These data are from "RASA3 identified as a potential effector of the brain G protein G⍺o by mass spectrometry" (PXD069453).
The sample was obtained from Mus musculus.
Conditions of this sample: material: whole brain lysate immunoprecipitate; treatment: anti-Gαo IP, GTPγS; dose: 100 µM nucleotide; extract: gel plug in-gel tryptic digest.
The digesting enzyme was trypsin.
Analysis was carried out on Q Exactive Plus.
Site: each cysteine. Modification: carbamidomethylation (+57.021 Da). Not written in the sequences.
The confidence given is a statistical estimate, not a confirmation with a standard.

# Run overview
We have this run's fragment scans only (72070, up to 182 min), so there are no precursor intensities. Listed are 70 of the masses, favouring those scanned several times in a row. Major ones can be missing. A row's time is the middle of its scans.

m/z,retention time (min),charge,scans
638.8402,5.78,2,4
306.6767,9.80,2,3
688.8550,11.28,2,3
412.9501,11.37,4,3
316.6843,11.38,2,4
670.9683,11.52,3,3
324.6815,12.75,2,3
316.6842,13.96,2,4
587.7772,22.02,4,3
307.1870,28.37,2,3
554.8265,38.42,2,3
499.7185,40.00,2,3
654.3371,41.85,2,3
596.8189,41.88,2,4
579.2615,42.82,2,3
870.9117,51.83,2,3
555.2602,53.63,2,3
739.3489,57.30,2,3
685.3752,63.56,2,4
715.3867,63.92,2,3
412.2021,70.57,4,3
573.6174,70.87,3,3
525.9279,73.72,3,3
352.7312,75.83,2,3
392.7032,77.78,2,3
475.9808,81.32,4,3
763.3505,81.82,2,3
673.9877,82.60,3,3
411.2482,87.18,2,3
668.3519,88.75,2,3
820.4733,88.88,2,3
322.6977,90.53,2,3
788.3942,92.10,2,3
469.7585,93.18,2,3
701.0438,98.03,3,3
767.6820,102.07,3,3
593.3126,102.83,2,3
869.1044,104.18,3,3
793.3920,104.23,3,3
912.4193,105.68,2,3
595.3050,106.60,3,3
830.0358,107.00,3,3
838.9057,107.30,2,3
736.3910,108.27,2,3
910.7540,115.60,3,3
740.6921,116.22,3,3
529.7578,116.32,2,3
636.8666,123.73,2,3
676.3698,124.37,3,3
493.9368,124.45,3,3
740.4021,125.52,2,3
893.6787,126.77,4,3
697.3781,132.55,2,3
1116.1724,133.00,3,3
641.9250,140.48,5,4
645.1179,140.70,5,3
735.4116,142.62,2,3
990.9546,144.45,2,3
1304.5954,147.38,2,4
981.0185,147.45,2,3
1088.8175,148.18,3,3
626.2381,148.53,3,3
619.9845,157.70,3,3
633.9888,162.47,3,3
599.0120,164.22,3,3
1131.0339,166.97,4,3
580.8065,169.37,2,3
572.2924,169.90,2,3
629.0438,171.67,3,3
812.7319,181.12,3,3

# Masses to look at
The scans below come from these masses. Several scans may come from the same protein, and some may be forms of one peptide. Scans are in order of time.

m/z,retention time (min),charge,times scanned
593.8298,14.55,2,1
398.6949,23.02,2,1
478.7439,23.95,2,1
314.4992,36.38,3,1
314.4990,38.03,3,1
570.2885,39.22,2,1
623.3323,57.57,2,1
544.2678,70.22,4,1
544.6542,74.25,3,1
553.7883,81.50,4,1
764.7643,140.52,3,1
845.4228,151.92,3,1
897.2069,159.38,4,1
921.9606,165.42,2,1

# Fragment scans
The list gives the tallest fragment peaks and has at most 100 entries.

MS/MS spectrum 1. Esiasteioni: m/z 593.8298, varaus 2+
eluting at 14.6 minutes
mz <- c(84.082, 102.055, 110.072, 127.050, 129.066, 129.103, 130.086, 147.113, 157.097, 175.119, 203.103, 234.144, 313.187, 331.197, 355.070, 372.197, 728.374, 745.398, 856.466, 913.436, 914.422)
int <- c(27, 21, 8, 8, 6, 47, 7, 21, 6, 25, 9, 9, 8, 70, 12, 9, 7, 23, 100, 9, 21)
Labelled peaks:
  147.11 y1 +K
  234.14 y2 +S
  331.20 y3 +P
  129.07 b2 +AG
  372.20 b4 +SR
  728.37 b8
  856.47 b9 +K
  129.10 y1-H2O
  130.09 y1-NH3
  313.19 y3-H2O
  84.08 imm. K-NH3
Likeliest peptide: AGSRPSTAKPSK
Certainty: secure, 99%
Protein: Dystonin (Dst, Q91ZU6)

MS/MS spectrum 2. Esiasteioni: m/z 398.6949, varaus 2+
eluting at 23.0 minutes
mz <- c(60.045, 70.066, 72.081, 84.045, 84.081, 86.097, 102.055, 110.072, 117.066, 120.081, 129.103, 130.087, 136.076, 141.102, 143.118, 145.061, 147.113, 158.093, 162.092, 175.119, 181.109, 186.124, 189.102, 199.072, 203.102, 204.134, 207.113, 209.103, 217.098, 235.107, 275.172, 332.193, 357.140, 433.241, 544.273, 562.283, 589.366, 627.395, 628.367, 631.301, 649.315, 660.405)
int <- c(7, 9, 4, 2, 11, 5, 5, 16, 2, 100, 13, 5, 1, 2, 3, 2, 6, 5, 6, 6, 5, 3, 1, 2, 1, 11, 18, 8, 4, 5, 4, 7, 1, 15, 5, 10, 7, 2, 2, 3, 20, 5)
Labelled peaks:
  147.11 y1 +K
  275.17 y2 +Q
  433.24 y4 +AS
  562.28 y5 +E
  649.32 y6 +S
  235.11 b2 +FS
  129.10 y1-H2O
  130.09 y1-NH3
  544.27 y5-H2O
  631.30 y6-H2O
  217.10 b2-H2O
  207.11 a2
  60.05 imm. S
  84.05 imm. E-H2O
  84.08 imm. K-NH3
  102.06 imm. E
  120.08 imm. F
Likeliest peptide: FSEASQK
Certainty: secure, 98%
Protein: Dystonin (Dst, Q91ZU6)

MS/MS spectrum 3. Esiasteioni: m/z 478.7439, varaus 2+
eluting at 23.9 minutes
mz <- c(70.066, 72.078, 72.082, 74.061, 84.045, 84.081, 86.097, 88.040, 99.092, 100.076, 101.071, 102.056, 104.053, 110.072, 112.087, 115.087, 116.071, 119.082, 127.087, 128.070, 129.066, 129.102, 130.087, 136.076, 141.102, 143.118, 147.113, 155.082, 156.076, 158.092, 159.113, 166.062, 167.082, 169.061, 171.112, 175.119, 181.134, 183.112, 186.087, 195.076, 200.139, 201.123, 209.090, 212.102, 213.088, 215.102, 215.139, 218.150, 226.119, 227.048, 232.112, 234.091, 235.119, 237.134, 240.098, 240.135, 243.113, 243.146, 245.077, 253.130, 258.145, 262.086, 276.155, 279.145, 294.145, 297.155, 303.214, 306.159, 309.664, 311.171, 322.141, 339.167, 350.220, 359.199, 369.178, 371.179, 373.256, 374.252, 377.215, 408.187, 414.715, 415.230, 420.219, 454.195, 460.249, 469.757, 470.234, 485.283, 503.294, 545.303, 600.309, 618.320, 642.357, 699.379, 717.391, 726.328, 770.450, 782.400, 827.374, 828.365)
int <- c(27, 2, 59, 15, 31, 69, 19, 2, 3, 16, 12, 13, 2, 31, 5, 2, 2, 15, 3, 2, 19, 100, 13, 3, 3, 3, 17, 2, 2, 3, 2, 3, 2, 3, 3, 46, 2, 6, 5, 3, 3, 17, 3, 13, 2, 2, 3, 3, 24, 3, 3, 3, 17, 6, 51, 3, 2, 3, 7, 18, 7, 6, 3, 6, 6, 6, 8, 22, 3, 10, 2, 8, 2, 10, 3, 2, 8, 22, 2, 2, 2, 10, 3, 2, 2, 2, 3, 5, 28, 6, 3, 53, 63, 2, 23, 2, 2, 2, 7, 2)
Labelled peaks:
  175.12 y1 +R
  303.21 y2 +K
  374.25 y3 +A
  503.29 y4 +E
  618.32 y5 +D
  309.66 y5++
  717.39 y6 +V
  359.20 y6++
  240.10 b2 +(pyro)-QQ
  339.17 b3 +V
  454.20 b4 +D
  158.09 y1-NH3
  485.28 y4-H2O
  243.15 y4-H2O++
  600.31 y5-H2O
  699.38 y6-H2O
  414.72 y7-NH3++
  322.14 b3-NH3
  84.05 a1
  212.10 a2
  311.17 a3
  470.23 p-NH3++
  72.08 imm. V
  84.08 imm. K-NH3
  88.04 imm. D
  101.07 imm. Q
  102.06 imm. E
  112.09 imm. R-NH3
Likeliest peptide: (pyro)-QQVDEAKR
Certainty: secure, 99%
Protein: Dystonin (Dst, Q91ZU6)

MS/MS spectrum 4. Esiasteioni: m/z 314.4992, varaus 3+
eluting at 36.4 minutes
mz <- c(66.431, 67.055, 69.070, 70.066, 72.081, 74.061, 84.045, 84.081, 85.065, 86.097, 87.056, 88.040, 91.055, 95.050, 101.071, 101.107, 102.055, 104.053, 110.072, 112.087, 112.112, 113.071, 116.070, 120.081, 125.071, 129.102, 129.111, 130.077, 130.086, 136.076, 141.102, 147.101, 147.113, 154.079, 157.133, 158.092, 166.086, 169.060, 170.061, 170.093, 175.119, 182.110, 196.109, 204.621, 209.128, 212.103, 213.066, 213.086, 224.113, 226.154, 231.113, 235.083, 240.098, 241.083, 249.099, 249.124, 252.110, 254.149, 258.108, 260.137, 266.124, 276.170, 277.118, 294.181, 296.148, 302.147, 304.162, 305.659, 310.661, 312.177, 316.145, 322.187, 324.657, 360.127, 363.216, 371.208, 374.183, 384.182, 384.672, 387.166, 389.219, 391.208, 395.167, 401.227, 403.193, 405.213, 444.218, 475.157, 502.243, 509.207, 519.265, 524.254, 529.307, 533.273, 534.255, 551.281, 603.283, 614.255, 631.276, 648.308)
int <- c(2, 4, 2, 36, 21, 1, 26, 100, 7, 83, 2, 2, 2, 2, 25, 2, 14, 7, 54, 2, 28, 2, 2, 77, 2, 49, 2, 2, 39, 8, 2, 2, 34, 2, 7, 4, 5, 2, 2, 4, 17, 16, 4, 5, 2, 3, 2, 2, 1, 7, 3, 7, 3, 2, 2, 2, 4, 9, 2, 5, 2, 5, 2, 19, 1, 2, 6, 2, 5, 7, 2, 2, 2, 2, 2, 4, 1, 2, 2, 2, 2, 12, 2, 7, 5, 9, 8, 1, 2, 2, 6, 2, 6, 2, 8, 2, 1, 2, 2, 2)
Labelled peaks:
  147.11 y1 +K
  74.06 y1++
  294.18 y2 +F
  551.28 y4 +EQ
  391.21 b3 +FSR
  196.11 b3++
  648.31 b5 +EQ
  324.66 b5++
  129.10 y1-H2O
  130.09 y1-NH3
  276.17 y2-H2O
  405.21 y3-NH3
  533.27 y4-H2O
  534.26 y4-NH3
  374.18 b3-NH3
  502.24 b4-H2O
  631.28 b5-NH3
  316.15 b5-NH3++
  363.22 a3
  84.05 imm. E-H2O
  84.08 imm. K-NH3
  101.07 imm. Q
  101.11 imm. K
  102.06 imm. E
  112.09 imm. R-NH3
  120.08 imm. F
Likeliest peptide: FSREQFK
Certainty: uncertain, 60%
Protein: Talin rod domain-containing protein 1 (Tlnrd1, Q9ERE8), if the peptide is right

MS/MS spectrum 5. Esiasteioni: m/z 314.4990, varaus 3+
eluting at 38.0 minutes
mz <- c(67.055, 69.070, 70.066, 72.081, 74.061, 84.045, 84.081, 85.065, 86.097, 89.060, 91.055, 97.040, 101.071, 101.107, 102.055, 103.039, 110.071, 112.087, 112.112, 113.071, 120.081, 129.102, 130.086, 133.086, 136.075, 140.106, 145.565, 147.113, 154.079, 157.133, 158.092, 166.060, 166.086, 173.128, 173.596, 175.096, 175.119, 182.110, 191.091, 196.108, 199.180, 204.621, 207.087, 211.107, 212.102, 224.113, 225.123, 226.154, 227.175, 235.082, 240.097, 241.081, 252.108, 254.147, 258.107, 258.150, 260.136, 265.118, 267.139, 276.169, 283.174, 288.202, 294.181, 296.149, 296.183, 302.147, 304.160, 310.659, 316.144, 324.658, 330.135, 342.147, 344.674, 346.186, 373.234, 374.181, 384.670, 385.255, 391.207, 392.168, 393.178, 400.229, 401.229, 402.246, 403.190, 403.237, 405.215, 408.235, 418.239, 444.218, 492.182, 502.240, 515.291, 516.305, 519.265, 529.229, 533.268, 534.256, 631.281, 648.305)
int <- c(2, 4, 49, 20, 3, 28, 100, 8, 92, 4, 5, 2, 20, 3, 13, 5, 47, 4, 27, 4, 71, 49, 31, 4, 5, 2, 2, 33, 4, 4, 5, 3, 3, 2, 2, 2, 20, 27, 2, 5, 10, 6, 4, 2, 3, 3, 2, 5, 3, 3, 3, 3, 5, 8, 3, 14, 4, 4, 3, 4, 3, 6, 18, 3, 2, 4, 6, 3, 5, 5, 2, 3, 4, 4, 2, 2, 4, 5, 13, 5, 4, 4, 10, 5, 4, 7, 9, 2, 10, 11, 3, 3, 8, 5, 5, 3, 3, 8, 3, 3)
Labelled peaks:
  147.11 y1 +K
  74.06 y1++
  294.18 y2 +F
  391.21 b3 +FSR
  196.11 b3++
  648.31 b5 +EQ
  324.66 b5++
  129.10 y1-H2O
  130.09 y1-NH3
  276.17 y2-H2O
  405.22 y3-NH3
  533.27 y4-H2O
  534.26 y4-NH3
  267.14 y4-H2O++
  374.18 b3-NH3
  502.24 b4-H2O
  631.28 b5-NH3
  316.14 b5-NH3++
  84.05 imm. E-H2O
  84.08 imm. K-NH3
  101.07 imm. Q
  101.11 imm. K
  102.06 imm. E
  112.09 imm. R-NH3
  120.08 imm. F
Likeliest peptide: FSREQFK
Certainty: uncertain, 60%
Protein: Talin rod domain-containing protein 1 (Tlnrd1, Q9ERE8), if the peptide is right

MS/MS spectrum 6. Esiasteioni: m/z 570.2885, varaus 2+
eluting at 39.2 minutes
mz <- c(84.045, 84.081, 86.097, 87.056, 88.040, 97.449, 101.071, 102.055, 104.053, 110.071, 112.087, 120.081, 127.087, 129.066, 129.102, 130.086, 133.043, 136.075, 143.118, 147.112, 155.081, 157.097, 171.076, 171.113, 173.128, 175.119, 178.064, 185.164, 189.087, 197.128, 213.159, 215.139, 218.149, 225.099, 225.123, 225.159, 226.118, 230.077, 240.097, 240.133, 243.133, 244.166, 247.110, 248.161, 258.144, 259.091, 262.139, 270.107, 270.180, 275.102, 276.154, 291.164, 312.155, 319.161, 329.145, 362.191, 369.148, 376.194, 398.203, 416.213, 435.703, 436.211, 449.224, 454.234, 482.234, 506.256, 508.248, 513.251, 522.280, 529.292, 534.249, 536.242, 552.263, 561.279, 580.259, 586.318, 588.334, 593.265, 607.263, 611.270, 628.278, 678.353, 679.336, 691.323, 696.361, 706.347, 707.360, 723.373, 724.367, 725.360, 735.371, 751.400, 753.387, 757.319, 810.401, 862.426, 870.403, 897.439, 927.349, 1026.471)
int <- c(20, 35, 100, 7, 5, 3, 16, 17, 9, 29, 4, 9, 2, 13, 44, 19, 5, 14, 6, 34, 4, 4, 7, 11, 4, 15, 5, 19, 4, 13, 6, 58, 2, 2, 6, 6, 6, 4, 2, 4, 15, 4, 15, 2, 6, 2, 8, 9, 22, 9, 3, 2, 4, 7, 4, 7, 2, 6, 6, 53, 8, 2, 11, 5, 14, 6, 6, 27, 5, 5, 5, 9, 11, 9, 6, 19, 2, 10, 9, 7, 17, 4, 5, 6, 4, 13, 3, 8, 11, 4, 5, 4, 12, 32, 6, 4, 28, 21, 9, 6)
Labelled peaks:
  147.11 y1 +K
  262.14 y2 +D
  319.16 y3 +G
  416.21 y4 +P
  529.29 y5 +L
  586.32 y6 +G
  723.37 y7 +H
  362.19 y7++
  810.40 y8 +S
  897.44 y9 +S
  449.22 y9++
  243.13 b2 +EI
  611.27 b6
  724.37 b7 +L
  129.10 y1-H2O
  130.09 y1-NH3
  398.20 y4-H2O
  225.12 b2-H2O
  312.16 b3-H2O
  536.24 b5-H2O
  593.27 b6-H2O
  706.35 b7-H2O
  102.06 a1
  215.14 a2
  696.36 a7
  561.28 p-H2O++
  127.09 int. PG-CO
  143.12 int. GL-CO
  155.08 int. PG
  171.11 int. GL
  225.10 int. SH
  270.11 int. PGD
  369.15 int. SSHG
  84.05 imm. E-H2O
  84.08 imm. K-NH3
  86.10 imm. L/I
  88.04 imm. D
  110.07 imm. H
Likeliest peptide: EISSHGLPGDK
Certainty: secure, 99%
Protein: Dystonin (Dst, Q91ZU6)

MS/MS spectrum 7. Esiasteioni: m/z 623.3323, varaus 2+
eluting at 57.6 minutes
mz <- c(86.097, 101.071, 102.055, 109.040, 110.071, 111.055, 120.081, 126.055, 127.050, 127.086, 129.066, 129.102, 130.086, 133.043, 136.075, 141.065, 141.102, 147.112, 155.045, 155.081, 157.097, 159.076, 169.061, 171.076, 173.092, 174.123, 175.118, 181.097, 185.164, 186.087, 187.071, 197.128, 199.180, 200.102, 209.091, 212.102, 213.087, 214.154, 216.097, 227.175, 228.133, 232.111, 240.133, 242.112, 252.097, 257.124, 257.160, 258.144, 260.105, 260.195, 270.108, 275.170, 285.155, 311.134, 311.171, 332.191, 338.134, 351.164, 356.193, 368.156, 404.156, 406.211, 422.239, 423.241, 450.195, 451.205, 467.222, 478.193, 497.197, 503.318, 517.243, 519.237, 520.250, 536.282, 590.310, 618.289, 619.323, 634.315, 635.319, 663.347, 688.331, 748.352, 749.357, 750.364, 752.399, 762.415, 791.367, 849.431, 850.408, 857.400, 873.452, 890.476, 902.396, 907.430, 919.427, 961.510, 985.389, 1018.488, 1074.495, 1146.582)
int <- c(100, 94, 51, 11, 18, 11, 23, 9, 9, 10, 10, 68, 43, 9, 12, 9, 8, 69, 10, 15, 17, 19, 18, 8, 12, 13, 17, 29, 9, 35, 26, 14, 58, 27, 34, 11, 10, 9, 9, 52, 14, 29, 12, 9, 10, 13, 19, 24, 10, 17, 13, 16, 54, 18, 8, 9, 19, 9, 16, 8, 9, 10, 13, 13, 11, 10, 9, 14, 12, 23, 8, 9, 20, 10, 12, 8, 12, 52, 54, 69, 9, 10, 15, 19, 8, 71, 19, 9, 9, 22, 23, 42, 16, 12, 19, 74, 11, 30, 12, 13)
Labelled peaks:
  147.11 y1 +K
  260.20 y2 +L
  503.32 y5 +GSV
  663.35 y6 +C
  762.42 y7 +V
  890.48 y8 +Q
  961.51 y9 +A
  1146.58 y11 +GQ
  157.10 b2 +VG
  285.16 b3 +Q
  356.19 b4 +A
  130.09 y1-NH3
  873.45 y8-NH3
  536.28 y10-H2O++
  467.22 b5-NH3
  129.10 a2
  257.16 a3
  257.12 int. GQA
  404.16 int. VCGS
  86.10 imm. L/I
  101.07 imm. Q
  133.04 imm. C(cam)
Likeliest peptide: VGQAQVCGSVLK
Certainty: secure, 99%
Protein: Syntaphilin (Snph, Q80U23)

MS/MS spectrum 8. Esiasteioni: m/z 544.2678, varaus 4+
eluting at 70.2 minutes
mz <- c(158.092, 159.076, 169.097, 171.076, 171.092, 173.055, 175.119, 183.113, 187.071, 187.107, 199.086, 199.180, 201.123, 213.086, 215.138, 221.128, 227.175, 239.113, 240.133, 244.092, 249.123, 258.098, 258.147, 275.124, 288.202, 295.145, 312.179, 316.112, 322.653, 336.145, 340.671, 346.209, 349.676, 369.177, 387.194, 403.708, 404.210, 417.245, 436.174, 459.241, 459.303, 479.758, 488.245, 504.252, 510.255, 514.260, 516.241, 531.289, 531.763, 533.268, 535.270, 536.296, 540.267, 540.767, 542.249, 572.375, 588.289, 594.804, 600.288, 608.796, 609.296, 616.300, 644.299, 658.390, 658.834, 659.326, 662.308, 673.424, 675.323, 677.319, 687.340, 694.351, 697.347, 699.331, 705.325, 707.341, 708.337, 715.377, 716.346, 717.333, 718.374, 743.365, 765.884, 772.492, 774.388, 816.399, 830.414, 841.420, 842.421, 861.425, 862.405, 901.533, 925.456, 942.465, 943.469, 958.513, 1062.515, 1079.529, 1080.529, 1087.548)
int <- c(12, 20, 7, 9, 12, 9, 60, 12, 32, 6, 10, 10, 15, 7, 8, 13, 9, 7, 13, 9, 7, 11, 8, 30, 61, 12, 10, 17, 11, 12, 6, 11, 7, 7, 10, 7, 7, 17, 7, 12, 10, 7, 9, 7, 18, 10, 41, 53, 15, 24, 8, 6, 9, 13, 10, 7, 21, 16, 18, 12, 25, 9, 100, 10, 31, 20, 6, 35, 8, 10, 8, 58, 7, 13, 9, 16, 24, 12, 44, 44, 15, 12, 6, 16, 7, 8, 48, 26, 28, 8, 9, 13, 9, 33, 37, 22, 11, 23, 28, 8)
Labelled peaks:
  175.12 y1 +R
  312.18 y2 +H
  459.24 y3 +F
  588.29 y4 +E
  717.33 y5 +E
  830.41 y6 +L
  958.51 y7 +K
  479.76 y7++
  1087.55 y8 +E
  594.80 y9++ +T
  658.83 y11++ +GA
  716.35 y12++ +D
  765.88 y13++ +V
  387.19 b3 +TRE
  516.24 b4 +E
  644.30 b5 +Q
  322.65 b5++
  743.37 b6 +V
  158.09 y1-NH3
  535.27 y8-H2O++
  707.34 y12-H2O++
  488.25 a4
  616.30 a5
  715.38 a6
  244.09 int. DGA
Likeliest peptide: TREEQVDGATEKLEEFHR
Certainty: secure, 99%
Protein: Dystonin (Dst, Q91ZU6)

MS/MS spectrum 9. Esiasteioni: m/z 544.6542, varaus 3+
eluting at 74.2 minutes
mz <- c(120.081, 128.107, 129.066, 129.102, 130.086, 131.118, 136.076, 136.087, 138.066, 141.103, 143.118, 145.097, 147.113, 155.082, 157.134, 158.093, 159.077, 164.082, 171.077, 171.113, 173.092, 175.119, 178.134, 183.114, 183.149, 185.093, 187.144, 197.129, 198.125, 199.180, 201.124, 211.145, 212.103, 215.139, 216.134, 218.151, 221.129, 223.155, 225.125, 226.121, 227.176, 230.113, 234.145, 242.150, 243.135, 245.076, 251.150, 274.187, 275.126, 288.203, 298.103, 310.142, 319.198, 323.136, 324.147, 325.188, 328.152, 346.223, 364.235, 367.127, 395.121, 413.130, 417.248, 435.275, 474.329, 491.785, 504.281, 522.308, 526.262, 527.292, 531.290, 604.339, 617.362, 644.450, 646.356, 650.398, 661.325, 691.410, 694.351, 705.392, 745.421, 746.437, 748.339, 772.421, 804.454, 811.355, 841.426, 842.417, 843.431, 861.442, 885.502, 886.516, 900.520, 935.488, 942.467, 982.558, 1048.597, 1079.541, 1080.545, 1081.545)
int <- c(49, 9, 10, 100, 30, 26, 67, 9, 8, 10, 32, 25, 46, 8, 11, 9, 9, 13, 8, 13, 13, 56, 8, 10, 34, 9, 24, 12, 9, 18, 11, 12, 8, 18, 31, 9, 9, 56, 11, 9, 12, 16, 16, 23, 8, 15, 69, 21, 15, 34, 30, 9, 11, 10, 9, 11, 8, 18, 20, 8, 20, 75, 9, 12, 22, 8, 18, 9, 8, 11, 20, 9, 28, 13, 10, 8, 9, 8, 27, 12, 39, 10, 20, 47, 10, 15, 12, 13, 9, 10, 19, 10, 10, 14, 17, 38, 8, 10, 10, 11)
Labelled peaks:
  147.11 y1 +K
  218.15 y2 +A
  319.20 y3 +T
  772.42 y8
  885.50 y9 +L
  982.56 y10 +P
  491.79 y10++
  691.41 y14++
  251.15 b2 +HL
  364.24 b3 +L
  435.28 b4 +A
  522.31 b5 +S
  650.40 b6 +K
  129.10 y1-H2O
  130.09 y1-NH3
  201.12 y2-NH3
  527.29 y5-H2O
  346.22 b3-H2O
  900.52 b9-NH3
  223.16 a2
  310.14 int. PET-H2O
  325.19 int. PLGG
  328.15 int. PET
Likeliest peptide: HLLASKPLGGLPETAK
Certainty: secure, 99%
Protein: Dystonin (Dst, Q91ZU6)

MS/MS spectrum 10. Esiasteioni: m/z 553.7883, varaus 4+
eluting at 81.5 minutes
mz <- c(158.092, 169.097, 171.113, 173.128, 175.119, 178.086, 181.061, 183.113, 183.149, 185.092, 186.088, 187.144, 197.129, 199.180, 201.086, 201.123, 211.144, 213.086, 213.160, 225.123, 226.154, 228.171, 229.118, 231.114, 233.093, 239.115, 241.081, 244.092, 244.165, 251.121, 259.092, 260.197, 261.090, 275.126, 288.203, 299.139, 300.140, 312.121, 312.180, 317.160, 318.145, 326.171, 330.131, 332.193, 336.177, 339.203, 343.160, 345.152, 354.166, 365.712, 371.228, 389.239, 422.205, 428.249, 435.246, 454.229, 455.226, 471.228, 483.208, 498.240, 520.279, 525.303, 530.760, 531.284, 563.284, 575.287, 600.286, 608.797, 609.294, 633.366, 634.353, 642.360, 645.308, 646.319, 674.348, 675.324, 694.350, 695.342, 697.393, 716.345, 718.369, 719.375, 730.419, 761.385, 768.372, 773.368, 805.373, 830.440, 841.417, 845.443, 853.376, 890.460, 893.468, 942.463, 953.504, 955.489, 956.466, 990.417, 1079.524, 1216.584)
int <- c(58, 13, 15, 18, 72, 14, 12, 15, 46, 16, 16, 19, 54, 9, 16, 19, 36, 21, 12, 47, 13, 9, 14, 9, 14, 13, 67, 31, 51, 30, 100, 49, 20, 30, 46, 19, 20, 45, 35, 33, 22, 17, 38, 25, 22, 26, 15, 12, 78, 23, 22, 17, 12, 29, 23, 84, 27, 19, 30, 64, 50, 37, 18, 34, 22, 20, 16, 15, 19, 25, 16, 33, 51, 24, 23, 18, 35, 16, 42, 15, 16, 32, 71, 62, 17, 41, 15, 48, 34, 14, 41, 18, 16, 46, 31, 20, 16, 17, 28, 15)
Labelled peaks:
  260.20 y2 +LK
  389.24 y3 +E
  520.28 y4 +M
  633.37 y5 +L
  730.42 y6 +P
  365.71 y6++
  845.44 y7 +D
  228.17 b2 +KV
  773.37 b7
  371.23 y3-H2O
  955.49 y8-H2O
  956.47 y8-NH3
  211.14 b2-NH3
Likeliest peptide: KVTEEADKHTVQDPLMELK isolated at M+1
Certainty: probable, 90%
Protein: Dystonin (Dst, Q91ZU6)

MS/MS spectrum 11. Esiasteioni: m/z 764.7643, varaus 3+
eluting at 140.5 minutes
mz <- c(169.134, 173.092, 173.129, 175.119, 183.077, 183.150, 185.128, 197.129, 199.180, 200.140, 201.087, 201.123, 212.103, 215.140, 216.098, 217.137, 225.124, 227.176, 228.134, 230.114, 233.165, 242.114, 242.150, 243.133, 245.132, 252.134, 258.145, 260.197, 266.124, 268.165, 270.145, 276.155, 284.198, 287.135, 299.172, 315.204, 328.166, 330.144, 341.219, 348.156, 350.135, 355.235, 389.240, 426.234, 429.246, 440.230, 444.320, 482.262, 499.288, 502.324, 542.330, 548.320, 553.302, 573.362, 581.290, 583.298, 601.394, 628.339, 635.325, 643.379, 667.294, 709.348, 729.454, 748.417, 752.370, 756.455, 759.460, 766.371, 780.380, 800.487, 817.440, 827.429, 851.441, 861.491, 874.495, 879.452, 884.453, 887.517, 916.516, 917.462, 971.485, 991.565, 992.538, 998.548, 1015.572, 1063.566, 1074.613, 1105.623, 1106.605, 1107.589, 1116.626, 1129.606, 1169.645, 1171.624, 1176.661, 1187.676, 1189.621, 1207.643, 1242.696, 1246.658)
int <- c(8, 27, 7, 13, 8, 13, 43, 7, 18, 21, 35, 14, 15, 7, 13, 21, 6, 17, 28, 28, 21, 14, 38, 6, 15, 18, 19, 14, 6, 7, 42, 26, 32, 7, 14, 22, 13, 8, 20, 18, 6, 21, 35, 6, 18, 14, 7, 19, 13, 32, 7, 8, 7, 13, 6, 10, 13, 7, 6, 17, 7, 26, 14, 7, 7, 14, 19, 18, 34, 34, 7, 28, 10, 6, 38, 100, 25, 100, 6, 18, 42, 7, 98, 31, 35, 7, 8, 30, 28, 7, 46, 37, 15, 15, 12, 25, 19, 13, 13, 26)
Labelled peaks:
  276.16 y2 +EK
  389.24 y3 +L
  502.32 y4 +L
  601.39 y5 +V
  729.45 y6 +Q
  800.49 y7 +A
  887.52 y8 +S
  1015.57 y9 +Q
  1116.63 y10 +T
  1187.68 y11 +A
  245.13 b2 +IM
  581.29 b5 +AQH
  709.35 b6 +Q
  780.38 b7 +A
  879.45 b8 +V
  440.23 b8++
  992.54 b9 +L
  1105.62 b10 +L
  1176.66 b11 +A
  258.15 y2-H2O
  998.55 y9-NH3
  499.29 y9-H2O++
  1169.65 y11-H2O
  916.52 y17-NH3++
  217.14 a2
  173.09 int. AT
  185.13 int. LA
  199.18 int. LL-CO
  200.14 int. QV-CO
  212.10 int. TQ-H2O
  215.14 int. LE-CO
  216.10 int. QS
  225.12 int. LE-H2O
  227.18 int. LL
  228.13 int. QV
  230.11 int. TQ
  243.13 int. LE
  266.12 int. QH
  284.20 int. AVL
  287.14 int. QSA
  299.17 int. QAV
  341.22 int. QVL
Likeliest peptide: IMAQHQAVLLATQSAQVLLEK
Certainty: secure, 99%
Protein: Dystonin (Dst, Q91ZU6)

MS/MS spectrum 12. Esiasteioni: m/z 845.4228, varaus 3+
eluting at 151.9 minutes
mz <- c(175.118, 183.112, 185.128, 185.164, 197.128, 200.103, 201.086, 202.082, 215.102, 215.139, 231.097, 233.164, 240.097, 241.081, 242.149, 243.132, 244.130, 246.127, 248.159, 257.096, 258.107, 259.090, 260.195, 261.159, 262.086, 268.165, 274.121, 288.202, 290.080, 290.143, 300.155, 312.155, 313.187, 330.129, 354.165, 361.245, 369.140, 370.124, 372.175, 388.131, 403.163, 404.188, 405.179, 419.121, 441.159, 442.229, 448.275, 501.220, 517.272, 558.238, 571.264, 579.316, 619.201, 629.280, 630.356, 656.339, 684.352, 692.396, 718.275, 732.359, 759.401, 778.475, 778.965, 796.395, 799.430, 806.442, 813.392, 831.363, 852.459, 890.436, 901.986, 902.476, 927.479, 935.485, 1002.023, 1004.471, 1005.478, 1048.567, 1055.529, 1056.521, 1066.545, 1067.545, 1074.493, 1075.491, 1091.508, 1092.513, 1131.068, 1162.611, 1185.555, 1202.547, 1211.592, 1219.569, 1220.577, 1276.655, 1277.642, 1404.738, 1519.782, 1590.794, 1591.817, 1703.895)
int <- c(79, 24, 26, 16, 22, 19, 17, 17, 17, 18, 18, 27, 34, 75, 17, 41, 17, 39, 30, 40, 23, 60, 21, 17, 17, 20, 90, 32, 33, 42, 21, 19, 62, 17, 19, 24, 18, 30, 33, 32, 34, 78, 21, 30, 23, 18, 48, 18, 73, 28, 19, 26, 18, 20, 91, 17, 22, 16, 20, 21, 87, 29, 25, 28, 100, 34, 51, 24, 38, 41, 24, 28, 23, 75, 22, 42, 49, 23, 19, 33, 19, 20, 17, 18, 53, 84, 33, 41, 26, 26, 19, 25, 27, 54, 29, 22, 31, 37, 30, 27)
Labelled peaks:
  260.20 y2 +LK
  361.25 y3 +T
  448.28 y4 +S
  579.32 y5 +M
  692.40 y6 +L
  806.44 y7 +N
  935.49 y8 +E
  1048.57 y9 +I
  1162.61 y10 +N
  1276.66 y11 +N
  1404.74 y12 +K
  1519.78 y13 +D
  1703.90 y15 +IA
  852.46 y15++
  901.99 y16++ +V
  1002.02 y18++ +EA
  1066.55 y19++ +E
  1131.07 y20++ +E
  274.12 b2 +LC
  403.16 b3 +E
  1185.56 b21-H2O++
  246.13 a2
  300.16 int. EAV
  330.13 int. EEA
  370.12 int. EEE-H2O
  388.13 int. EEE
  419.12 int. CEE
Likeliest peptide: LCEEEAVIADKNNIENLMSTLK
Certainty: secure, 99%
Protein: Dystonin (Dst, Q91ZU6)
Probable co-eluting peptide: IAQLEEELEEEQSNMELLNDR (3+, m/z 844.73): y1 175.12, b2 185.13, y2 290.14, b3 313.19, y3 404.19, y4 517.27, y5 630.36, b6 684.35, y6 759.40, b7 813.39, y7 890.44, b9 1055.53, y9 1091.51, y10 1219.57

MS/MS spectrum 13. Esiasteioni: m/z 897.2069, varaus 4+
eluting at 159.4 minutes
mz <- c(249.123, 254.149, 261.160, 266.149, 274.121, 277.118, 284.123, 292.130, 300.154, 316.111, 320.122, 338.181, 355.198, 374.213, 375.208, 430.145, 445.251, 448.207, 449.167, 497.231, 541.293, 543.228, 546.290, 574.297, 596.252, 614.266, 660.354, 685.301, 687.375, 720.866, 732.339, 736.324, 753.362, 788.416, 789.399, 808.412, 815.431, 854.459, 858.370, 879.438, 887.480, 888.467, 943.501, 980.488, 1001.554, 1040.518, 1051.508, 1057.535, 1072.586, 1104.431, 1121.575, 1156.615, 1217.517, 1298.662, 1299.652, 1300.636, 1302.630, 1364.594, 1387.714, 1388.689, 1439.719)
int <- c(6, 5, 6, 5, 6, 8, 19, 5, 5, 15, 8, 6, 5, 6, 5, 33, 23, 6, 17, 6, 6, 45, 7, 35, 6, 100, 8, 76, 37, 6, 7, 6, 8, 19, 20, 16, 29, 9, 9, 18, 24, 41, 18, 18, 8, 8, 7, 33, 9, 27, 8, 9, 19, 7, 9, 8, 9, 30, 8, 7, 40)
Labelled peaks:
  374.21 y3 +AQR
  445.25 y4 +A
  574.30 y5 +E
  687.38 y6 +L
  815.43 y7 +Q
  943.50 y8 +Q
  1057.54 y9 +N
  1156.62 y10 +V
  1439.72 y13 +PDA
  660.35 b7
  789.40 b8 +E
  1040.52 y9-NH3
  541.29 b6-H2O
  284.12 int. PDA
  497.23 int. PDAVN
Likeliest peptide: SLSGTLTELDDKLSSGLTSGALPDAVNQQLEAAQR
Certainty: probable, 90%
Protein: Dystonin (Dst, Q91ZU6)

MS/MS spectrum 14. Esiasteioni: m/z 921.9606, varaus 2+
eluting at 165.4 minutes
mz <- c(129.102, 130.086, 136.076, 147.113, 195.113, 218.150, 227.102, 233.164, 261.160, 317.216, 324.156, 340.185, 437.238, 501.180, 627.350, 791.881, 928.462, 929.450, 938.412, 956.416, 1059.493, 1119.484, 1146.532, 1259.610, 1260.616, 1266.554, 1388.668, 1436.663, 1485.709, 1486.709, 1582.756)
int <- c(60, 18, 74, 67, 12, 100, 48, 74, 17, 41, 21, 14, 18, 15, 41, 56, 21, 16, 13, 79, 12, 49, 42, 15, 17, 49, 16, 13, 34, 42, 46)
Labelled peaks: none made
Likeliest peptide: no peptide assigned

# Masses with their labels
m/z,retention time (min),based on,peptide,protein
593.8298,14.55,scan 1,AGSRPSTAKPSK,Dst
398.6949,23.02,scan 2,FSEASQK,Dst
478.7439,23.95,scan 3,(pyro)-QQVDEAKR,Dst
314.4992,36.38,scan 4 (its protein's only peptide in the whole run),FSREQFK (uncertain),"Tlnrd1, if the peptide is right (rests on one peptide)"
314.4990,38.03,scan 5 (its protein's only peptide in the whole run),FSREQFK (uncertain),"Tlnrd1, if the peptide is right (rests on one peptide)"
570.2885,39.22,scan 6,EISSHGLPGDK,Dst
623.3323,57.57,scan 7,VGQAQVCGSVLK,Snph
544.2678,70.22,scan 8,TREEQVDGATEKLEEFHR,Dst
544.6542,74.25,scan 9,HLLASKPLGGLPETAK,Dst
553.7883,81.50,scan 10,KVTEEADKHTVQDPLMELK isolated at M+1,Dst
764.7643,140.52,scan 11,IMAQHQAVLLATQSAQVLLEK,Dst
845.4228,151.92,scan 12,LCEEEAVIADKNNIENLMSTLK,Dst
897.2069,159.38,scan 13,SLSGTLTELDDKLSSGLTSGALPDAVNQQLEAAQR,Dst
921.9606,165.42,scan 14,not assigned,-

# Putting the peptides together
- Scans 1, 2, 3, 6, 8, 9, 10, 11, 12 and 13: 10 peptides of Dystonin (Dst, Q91ZU6). These scans cover residues 1194-1215, 3786-3806, 4178-4184, 4260-4270, 4678-4712, 5047-5054, 5202-5219, 6159-6177, 6330-6345 and 7363-7374 of its 7393 residues.